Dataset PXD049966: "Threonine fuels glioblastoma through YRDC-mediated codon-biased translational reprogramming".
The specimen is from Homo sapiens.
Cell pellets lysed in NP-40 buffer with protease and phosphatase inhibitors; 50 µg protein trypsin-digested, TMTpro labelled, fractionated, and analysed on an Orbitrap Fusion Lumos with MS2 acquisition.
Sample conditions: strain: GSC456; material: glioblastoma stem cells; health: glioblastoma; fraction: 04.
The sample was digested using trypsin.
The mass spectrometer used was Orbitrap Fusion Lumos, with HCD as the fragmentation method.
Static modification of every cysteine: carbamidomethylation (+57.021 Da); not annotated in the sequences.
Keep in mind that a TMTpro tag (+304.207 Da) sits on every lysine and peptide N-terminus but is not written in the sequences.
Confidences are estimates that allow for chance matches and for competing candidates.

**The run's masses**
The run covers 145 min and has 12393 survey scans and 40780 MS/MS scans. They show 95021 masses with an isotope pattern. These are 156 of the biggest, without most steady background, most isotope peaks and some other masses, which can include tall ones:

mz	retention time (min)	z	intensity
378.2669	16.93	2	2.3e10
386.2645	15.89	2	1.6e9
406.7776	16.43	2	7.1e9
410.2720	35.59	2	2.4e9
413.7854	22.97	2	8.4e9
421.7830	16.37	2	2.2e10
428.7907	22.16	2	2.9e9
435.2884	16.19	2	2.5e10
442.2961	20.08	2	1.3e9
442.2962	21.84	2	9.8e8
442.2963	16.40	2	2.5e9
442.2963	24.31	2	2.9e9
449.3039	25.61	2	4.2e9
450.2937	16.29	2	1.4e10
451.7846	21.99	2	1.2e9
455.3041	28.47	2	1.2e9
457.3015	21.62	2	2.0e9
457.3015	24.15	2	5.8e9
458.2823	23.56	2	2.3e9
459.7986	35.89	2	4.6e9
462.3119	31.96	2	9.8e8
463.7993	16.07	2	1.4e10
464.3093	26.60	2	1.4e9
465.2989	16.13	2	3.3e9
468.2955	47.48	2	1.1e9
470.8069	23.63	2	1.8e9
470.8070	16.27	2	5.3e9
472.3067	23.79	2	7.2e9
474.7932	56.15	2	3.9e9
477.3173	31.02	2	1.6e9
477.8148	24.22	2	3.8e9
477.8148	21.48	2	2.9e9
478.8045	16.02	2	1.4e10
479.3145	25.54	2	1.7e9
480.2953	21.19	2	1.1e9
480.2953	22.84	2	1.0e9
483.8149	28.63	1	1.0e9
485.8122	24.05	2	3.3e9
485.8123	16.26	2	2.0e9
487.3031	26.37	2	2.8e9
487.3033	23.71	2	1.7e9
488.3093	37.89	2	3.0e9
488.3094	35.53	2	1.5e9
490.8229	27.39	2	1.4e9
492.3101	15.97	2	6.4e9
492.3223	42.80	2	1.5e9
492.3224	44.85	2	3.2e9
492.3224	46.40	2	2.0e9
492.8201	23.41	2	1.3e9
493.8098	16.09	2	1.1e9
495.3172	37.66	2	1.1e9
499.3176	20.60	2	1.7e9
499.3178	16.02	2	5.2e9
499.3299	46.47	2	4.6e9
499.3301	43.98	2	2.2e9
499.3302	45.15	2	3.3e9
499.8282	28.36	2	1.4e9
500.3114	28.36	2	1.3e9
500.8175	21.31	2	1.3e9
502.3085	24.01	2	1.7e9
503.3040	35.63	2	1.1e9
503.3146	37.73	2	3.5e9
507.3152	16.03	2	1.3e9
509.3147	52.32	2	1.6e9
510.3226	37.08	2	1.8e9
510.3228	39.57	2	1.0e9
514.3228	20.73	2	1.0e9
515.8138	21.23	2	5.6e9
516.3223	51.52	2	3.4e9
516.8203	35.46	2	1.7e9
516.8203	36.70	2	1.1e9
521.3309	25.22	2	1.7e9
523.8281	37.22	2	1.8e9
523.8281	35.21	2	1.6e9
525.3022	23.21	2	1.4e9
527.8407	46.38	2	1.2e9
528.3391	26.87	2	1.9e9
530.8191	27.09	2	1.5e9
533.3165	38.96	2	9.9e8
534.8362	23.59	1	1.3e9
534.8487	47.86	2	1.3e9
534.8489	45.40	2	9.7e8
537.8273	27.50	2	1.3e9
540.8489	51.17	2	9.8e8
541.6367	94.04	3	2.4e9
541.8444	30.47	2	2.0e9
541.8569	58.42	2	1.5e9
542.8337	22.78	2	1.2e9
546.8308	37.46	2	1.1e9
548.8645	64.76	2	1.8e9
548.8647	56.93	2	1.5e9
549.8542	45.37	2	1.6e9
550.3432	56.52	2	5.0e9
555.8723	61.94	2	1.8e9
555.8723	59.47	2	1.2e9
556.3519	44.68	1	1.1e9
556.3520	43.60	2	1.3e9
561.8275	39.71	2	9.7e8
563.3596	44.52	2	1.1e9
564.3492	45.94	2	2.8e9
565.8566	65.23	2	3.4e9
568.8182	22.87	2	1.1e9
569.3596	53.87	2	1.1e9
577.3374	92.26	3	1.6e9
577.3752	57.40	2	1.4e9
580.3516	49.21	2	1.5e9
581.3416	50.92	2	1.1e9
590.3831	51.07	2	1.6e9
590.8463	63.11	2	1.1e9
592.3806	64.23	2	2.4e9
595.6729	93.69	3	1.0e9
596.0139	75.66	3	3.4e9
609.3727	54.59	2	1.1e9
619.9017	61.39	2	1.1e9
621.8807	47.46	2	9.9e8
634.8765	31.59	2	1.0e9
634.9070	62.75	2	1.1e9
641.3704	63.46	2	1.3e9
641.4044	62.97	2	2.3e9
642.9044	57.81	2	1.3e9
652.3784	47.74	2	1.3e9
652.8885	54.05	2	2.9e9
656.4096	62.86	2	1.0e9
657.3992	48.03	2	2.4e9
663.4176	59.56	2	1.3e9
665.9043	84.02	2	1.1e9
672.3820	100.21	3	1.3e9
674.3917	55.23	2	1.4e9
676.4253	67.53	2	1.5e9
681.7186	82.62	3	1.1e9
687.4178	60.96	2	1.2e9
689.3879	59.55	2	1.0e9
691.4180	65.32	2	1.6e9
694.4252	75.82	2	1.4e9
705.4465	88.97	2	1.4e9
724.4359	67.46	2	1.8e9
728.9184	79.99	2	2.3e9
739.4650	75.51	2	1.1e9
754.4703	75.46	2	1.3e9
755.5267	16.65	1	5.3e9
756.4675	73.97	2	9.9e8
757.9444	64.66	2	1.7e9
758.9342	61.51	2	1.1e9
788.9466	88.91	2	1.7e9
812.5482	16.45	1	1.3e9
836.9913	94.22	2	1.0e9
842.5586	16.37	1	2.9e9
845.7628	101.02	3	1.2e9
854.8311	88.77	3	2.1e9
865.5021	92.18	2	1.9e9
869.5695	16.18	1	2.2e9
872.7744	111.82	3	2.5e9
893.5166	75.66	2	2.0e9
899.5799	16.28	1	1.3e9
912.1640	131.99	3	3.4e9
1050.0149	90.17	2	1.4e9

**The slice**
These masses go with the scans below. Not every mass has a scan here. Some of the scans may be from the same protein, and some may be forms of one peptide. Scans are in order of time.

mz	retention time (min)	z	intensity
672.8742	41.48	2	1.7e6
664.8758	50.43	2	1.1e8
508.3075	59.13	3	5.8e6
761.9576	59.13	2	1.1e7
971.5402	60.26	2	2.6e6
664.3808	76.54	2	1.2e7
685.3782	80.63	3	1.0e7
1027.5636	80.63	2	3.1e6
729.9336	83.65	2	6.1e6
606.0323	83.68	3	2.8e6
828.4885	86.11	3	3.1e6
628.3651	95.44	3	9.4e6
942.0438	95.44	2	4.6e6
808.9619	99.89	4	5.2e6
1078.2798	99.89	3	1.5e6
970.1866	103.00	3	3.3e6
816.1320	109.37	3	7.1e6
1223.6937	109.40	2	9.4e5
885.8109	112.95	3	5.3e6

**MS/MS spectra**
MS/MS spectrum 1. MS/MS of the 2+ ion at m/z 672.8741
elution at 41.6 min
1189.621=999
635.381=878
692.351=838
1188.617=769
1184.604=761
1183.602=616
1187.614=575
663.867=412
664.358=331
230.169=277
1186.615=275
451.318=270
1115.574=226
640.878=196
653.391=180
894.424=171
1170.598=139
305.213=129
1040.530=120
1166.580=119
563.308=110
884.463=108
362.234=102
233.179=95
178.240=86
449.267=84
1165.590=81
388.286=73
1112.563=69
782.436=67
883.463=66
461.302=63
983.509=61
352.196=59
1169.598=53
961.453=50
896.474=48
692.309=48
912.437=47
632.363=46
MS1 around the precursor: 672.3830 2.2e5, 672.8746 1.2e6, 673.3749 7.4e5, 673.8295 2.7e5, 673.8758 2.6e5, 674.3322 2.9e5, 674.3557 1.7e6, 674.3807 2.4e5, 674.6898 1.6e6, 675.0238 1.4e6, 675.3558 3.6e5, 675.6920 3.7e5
Putative peptide: GSGGEW(+15.99)K [90%]
Source protein: Neuroblast differentiation-associated protein AHNAK (AHNAK, Q09666)
Assignments:
305.213: intact tag
362.234: b1
449.267: b2
451.318: y1
563.308: b4
635.381: y2-H2O
653.391: y2
663.867: parent-H2O^2+
664.358: parent-NH3^2+
692.351: b5
782.436: y3
894.424: b6
896.474: y5
983.509: y6

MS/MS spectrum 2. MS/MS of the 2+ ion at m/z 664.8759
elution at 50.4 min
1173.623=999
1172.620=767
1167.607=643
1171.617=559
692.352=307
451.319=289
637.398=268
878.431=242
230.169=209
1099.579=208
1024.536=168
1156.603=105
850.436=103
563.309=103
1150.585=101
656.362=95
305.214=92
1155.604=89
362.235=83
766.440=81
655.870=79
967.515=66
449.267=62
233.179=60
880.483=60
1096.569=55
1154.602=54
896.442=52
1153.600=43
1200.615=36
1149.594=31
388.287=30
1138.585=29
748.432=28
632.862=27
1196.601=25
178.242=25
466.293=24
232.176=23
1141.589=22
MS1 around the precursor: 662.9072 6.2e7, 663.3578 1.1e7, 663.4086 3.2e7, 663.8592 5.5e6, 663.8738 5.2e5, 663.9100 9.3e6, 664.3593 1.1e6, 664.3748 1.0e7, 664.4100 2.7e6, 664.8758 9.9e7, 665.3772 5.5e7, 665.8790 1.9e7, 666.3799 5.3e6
Against scan 1, this peptide measures about 16.00 Da lighter. The peaks in common include that scan's b1, b2, b4, b5 and y1. Moved by the same mass: scan 1's b6 to 878.431, y2 to 637.398, y3 to 766.440, y5 to 880.483, y6 to 967.515.
Putative peptide: GSGGEWK [99%]
Source protein: Neuroblast differentiation-associated protein AHNAK (AHNAK, Q09666)
Assignments:
305.214: intact tag
362.235: b1
449.267: b2
451.319: y1
563.309: b4
637.398: y2
655.870: parent-H2O^2+
656.362: parent-NH3^2+
692.352: b5
748.432: y3-H2O
766.440: y3
850.436: a6
878.431: b6
880.483: y5
967.515: y6

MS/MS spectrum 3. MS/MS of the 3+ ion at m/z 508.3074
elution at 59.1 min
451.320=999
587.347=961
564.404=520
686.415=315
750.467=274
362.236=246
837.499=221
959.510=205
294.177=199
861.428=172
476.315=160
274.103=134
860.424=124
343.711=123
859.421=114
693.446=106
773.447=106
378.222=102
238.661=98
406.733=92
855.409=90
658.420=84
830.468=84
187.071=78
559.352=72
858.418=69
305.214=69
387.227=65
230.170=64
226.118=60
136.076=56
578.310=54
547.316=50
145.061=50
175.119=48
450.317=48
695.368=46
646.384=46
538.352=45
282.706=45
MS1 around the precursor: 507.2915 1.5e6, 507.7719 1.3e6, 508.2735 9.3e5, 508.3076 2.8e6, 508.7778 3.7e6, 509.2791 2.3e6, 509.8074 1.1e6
Putative peptide: GPQVSGELK [99%]
Source protein: Neuroblast differentiation-associated protein AHNAK (AHNAK, Q09666)
Assignments:
145.061: int(SG)
187.071: int(GE)
226.118: int(PQ)
274.103: int(SGE)
282.706: y2^2+
305.214: intact tag
362.236: b1
451.320: y1
559.352: a3
564.404: y2
587.347: b3
658.420: a4
686.415: b4
693.446: y3
750.467: y4
773.447: b5
830.468: b6
837.499: y5
959.510: b7

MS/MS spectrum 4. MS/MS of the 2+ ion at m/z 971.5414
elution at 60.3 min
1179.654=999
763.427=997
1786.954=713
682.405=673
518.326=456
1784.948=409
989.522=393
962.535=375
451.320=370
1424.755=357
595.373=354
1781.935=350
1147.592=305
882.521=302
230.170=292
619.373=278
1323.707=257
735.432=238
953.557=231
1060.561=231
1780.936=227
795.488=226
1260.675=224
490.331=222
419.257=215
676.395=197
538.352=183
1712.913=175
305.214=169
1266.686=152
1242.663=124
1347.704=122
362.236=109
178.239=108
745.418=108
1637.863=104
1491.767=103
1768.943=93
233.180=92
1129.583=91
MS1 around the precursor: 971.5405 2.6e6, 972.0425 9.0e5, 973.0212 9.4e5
Putative peptide: GGVTGSPEASISGSK [99%]
Source protein: Neuroblast differentiation-associated protein AHNAK (AHNAK, Q09666)
Assignments:
305.214: intact tag
362.236: b1
419.257: b2
451.320: y1
490.331: a3
518.326: b3
538.352: y2
595.373: y3
619.373: b4
676.395: b5
682.405: y4
735.432: a6
745.418: b6-H2O
763.427: b6
795.488: y5
882.521: y6
953.557: y7
962.535: parent-H2O^2+
989.522: b8
1060.561: b9
1129.583: b10-H2O
1147.592: b10
1179.654: y9
1242.663: b11-H2O
1260.675: b11
1266.686: y10
1323.707: y11
1347.704: b12
1424.755: y12
1491.767: b14

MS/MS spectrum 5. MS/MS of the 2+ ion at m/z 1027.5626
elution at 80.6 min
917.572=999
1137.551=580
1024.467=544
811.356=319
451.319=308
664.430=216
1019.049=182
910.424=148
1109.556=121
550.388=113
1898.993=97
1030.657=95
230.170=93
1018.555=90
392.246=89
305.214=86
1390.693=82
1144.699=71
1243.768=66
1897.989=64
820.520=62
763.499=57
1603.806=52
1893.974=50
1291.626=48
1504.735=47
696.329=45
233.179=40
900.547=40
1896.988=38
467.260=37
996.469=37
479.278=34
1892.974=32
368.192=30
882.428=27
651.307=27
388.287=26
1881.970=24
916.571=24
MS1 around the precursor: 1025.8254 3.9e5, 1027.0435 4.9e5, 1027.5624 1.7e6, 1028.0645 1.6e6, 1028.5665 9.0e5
Putative peptide: SSGCDVNLPGVNVK [99%]
Source protein: Neuroblast differentiation-associated protein AHNAK (AHNAK, Q09666)
Assignments:
305.214: intact tag
368.192: int(PGVN)
392.246: b1
451.319: y1
467.260: int(PGVNV)
479.278: b2
550.388: y2
664.430: y3
696.329: b4
763.499: y4
811.356: b5
820.520: y5
882.428: a6
900.547: y6-NH3
910.424: b6
917.572: y6
996.469: a7
1018.555: parent-H2O^2+
1019.049: parent-NH3^2+
1024.467: b7
1030.657: y7
1109.556: a8
1137.551: b8
1144.699: y8
1243.768: y9
1291.626: b10
1390.693: b11
1504.735: b12
1603.806: b13

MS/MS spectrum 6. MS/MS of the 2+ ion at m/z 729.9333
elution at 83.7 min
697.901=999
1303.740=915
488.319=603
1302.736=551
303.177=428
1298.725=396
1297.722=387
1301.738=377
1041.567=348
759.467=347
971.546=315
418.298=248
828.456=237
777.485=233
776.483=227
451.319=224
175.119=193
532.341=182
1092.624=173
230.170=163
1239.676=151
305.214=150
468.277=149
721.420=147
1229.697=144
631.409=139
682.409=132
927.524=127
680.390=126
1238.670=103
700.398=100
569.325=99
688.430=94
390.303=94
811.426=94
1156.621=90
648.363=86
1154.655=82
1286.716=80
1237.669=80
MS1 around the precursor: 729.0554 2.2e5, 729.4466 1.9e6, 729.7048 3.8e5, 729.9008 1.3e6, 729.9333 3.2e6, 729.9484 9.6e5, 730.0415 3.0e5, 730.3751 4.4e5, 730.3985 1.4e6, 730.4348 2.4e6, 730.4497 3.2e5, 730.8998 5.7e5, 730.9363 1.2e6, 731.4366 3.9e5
Putative peptide: LNVGAPDVTLR [99%]
Source protein: Neuroblast differentiation-associated protein AHNAK (AHNAK, Q09666)
Assignments:
175.119: y1
305.214: intact tag
390.303: a1
418.298: b1
488.319: y4
532.341: b2
631.409: b3
688.430: b4
700.398: y6
721.420: parent-NH3^2+
759.467: b5
811.426: y8-NH3
828.456: y8
927.524: y9
971.546: b7
1041.567: y10

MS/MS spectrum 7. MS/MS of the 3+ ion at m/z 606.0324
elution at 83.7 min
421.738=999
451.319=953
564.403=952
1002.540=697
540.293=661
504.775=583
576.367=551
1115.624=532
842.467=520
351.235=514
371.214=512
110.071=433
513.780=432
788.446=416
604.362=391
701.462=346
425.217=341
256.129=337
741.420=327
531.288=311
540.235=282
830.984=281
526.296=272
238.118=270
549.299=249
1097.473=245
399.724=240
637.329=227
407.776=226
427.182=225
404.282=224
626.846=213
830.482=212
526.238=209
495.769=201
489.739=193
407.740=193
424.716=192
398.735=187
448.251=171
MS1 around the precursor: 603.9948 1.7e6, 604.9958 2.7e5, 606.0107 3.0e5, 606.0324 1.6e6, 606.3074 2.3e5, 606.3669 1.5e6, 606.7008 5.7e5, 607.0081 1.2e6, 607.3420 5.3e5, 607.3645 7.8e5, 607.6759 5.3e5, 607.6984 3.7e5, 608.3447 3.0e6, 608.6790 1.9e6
Putative peptide: VTAPDVDLHLK [99%]
Source protein: Neuroblast differentiation-associated protein AHNAK (AHNAK, Q09666)
Assignments:
110.071: immonium H
351.235: y3^2+
404.282: b1
407.776: y4^2+
427.182: int(PDVD)
451.319: y1
564.403: y2
576.367: b3
626.846: b9^2+
701.462: y3
788.446: b5
1002.540: b7
1115.624: b8

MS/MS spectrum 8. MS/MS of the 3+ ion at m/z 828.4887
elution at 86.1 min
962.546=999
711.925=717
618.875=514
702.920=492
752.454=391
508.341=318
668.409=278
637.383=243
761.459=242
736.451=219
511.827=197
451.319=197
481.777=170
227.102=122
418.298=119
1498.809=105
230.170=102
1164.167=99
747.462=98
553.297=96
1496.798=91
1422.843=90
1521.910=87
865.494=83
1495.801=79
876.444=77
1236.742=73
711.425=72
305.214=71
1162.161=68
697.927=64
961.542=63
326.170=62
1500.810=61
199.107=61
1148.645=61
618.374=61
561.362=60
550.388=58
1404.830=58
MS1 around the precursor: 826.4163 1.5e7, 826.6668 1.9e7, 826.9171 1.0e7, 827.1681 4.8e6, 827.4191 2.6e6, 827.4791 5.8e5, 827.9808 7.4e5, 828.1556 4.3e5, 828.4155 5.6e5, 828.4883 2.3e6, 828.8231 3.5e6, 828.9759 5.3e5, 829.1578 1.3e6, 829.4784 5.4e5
Putative peptide: IKGDVDVSVPEVEGK [99%]
Source protein: Neuroblast differentiation-associated protein AHNAK (AHNAK, Q09666)
Assignments:
199.107: int(PE-CO)
227.102: int(PE)
305.214: intact tag
326.170: int(VPE)
418.298: b1
451.319: y1
481.777: y6^2+
508.341: y2
511.827: b4^2+
561.362: b5^2+
618.875: b6^2+
637.383: y3
668.409: b7^2+
702.920: b8-H2O^2+
711.925: b8^2+
736.451: y4
752.454: b9-H2O^2+
761.459: b9^2+
865.494: y5
962.546: y6
1148.645: y8
1236.742: b6
1404.830: b8-H2O
1422.843: b8
1521.910: b9

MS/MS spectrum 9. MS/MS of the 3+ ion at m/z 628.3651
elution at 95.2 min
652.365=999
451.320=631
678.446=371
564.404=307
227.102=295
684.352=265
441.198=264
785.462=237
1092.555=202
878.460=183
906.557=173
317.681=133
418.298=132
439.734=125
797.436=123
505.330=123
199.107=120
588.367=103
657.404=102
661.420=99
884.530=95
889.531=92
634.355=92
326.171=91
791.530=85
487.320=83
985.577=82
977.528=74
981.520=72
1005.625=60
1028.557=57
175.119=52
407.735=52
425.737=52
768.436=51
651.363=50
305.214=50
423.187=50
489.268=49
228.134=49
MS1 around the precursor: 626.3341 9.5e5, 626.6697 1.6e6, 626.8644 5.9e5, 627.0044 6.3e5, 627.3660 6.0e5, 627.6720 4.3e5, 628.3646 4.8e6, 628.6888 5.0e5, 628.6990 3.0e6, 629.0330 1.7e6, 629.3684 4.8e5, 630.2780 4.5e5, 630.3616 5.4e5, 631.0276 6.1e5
Putative peptide: ISM(+15.99)PEVDLNLK [99%]
Source protein: Neuroblast differentiation-associated protein AHNAK (AHNAK, Q09666)
Assignments:
199.107: int(PE-CO)
227.102: int(PE)
228.134: int(LN)
305.214: intact tag
326.171: int(PEV)
418.298: b1
441.198: int(PEVD)
451.320: y1
487.320: b2-H2O
489.268: y10^3+
505.330: b2
564.404: y2
588.367: b3-CH4SO
634.355: b3-H2O
652.365: b3
661.420: y3-NH3
678.446: y3
791.530: y4
878.460: b5
889.531: y5-NH3
906.557: y5
977.528: b6
1005.625: y6
1028.557: b7-CH4SO
1092.555: b7

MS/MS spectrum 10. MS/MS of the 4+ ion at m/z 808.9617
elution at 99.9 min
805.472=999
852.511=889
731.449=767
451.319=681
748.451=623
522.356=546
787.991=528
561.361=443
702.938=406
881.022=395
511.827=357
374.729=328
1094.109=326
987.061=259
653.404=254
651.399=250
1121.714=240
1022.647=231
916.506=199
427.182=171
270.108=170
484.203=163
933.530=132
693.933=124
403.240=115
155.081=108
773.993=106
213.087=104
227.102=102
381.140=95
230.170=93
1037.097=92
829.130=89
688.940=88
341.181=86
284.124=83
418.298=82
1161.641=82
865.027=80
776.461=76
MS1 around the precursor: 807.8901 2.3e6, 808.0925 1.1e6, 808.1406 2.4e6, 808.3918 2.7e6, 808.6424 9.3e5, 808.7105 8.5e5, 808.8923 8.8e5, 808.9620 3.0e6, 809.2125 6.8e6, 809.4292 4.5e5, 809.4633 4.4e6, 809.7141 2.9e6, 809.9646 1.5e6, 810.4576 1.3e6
Putative peptide: IKGDVPSVGLEGPDVDLQGPEAK [99%]
Source protein: Neuroblast differentiation-associated protein AHNAK (AHNAK, Q09666)
Assignments:
155.081: int(GP)
213.087: int(PD)
227.102: int(PE)
270.108: int(GPD)
284.124: int(EGP)
341.181: int(PSVG)
374.729: y4^2+
403.240: y5^2+
418.298: b1
427.182: int(PDVD)
451.319: y1
511.827: b4^2+
522.356: y2
561.361: b5^2+
651.399: y3
653.404: b7^2+
693.933: b8-H2O^2+
702.938: b8^2+
731.449: b9^2+
748.451: y4
787.991: b10^2+
805.472: y5
852.511: b11^2+
881.022: b12^2+
916.506: y6-NH3
933.530: y6
987.061: b14^2+
1022.647: b4
1094.109: b16^2+
1121.714: b5
1161.641: y8

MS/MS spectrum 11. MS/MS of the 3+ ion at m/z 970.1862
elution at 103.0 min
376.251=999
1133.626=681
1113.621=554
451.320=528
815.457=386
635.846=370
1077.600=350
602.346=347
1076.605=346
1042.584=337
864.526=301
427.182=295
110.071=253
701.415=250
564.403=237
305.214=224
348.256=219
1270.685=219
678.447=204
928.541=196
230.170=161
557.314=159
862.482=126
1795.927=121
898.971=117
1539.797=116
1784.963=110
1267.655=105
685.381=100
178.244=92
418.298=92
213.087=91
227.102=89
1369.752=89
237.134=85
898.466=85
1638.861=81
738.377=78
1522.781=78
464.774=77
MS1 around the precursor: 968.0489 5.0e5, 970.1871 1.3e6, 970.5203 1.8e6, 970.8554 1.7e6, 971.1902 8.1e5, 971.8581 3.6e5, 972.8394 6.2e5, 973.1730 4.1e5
Putative peptide: APEVNLNAPDVDVHGPDWNLK [99%]
Source protein: Neuroblast differentiation-associated protein AHNAK (AHNAK, Q09666)
Assignments:
110.071: immonium H
213.087: int(PD)
227.102: int(PE)
237.134: int(VH)
305.214: intact tag
348.256: a1
376.251: b1
427.182: int(PDVD)
451.320: y1
564.403: y2
602.346: b3
635.846: y8^2+
678.447: y3
685.381: y9^2+
701.415: b4
815.457: b5
864.526: y4
898.466: y13^2+
898.971: y13^2+ iso1
928.541: b6
1042.584: b7
1076.605: y6
1077.600: y6 iso1
1113.621: b8
1133.626: y7
1270.685: y8
1369.752: y9
1522.781: b12-NH3
1539.797: b12
1638.861: b13
1795.927: y13

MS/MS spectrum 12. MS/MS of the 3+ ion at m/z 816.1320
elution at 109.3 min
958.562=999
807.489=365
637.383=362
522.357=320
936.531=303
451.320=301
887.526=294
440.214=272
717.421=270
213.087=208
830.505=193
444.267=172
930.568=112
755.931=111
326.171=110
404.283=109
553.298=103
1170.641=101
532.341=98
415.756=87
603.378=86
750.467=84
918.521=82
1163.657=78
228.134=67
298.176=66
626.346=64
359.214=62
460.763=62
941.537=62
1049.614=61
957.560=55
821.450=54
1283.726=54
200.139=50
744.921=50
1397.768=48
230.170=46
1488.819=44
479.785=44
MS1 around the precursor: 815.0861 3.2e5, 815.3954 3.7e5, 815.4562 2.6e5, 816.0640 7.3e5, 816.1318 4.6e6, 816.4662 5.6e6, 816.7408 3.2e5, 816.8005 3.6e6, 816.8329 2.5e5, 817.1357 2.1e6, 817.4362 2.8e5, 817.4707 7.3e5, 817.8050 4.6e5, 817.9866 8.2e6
Putative peptide: VQANLGAPDINIEGLDAK [99%]
Source protein: Neuroblast differentiation-associated protein AHNAK (AHNAK, Q09666)
Assignments:
200.139: int(NL-CO)
213.087: int(PD)
228.134: int(NL)
326.171: int(PDI)
404.283: b1
440.214: int(PDIN)
451.320: y1
522.357: y2
532.341: b2
553.298: int(PDINI)
603.378: b3
637.383: y3
717.421: b4
744.921: y11^2+
750.467: y4
807.489: y5
830.505: b5
887.526: b6
918.521: y6-H2O
930.568: a7
936.531: y6
941.537: b7-NH3
958.562: b7
1049.614: y7
1163.657: y8
1170.641: b9
1283.726: b10
1397.768: b11
1488.819: y11

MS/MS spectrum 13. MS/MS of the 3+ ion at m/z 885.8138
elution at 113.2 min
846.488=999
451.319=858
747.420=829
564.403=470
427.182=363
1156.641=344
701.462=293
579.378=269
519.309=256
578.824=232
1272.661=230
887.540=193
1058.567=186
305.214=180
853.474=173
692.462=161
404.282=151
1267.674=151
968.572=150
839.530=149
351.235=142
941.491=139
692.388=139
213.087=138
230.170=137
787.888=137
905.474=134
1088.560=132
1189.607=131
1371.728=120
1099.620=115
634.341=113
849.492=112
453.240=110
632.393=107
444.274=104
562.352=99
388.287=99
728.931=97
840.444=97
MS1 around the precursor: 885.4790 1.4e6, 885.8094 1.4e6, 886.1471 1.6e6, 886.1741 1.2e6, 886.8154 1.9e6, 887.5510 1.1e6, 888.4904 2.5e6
Putative peptide: VDIDVPDVDVQGPDWHLK [99%]
Source protein: Neuroblast differentiation-associated protein AHNAK (AHNAK, Q09666)
Assignments:
213.087: int(PD)
305.214: intact tag
351.235: y3^2+
404.282: b1
427.182: int(DVPD)
444.274: y4^2+
451.319: y1
519.309: b2
564.403: y2
578.824: y7^2+
632.393: b3
634.341: y8-NH3^2+
692.388: y9^2+
701.462: y3
747.420: b4
846.488: b5
887.540: y4
905.474: y13^2+
1058.567: b7
1099.620: y6
1156.641: y7
1267.674: y8-NH3
1272.661: b9
1371.728: b10

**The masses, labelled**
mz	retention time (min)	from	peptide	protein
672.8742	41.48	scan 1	GSGGEW(+15.99)K	AHNAK
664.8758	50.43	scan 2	GSGGEWK	AHNAK
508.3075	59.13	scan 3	GPQVSGELK	AHNAK
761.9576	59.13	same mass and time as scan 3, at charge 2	GPQVSGELK	AHNAK
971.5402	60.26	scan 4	GGVTGSPEASISGSK	AHNAK
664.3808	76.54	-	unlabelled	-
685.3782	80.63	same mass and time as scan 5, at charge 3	SSGCDVNLPGVNVK	AHNAK
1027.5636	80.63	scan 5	SSGCDVNLPGVNVK	AHNAK
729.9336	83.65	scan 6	LNVGAPDVTLR	AHNAK
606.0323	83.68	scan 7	VTAPDVDLHLK	AHNAK
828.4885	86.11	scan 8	IKGDVDVSVPEVEGK	AHNAK
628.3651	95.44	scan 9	ISM(+15.99)PEVDLNLK	AHNAK
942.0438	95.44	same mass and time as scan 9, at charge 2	ISM(+15.99)PEVDLNLK	AHNAK
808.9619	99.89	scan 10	IKGDVPSVGLEGPDVDLQGPEAK	AHNAK
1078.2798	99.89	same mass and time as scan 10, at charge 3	IKGDVPSVGLEGPDVDLQGPEAK	AHNAK
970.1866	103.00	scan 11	APEVNLNAPDVDVHGPDWNLK	AHNAK
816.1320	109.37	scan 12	VQANLGAPDINIEGLDAK	AHNAK
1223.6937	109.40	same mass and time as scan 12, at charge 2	VQANLGAPDINIEGLDAK	AHNAK
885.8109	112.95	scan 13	VDIDVPDVDVQGPDWHLK	AHNAK

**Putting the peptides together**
- Scans 1, 2, 3, 4, 5, 6, 7, 8, 9, 10, 11, 12 and 13: 12 peptides of Neuroblast differentiation-associated protein AHNAK (AHNAK, Q09666). These scans cover residues 2467-2481, 3453-3473, 4129-4139, 4170-4187, 4916-4926, 5164-5181, 5208-5230, 5356-5366, 5426-5434, 5499-5512, 5592-5598 and 5726-5740 of its 5890 residues.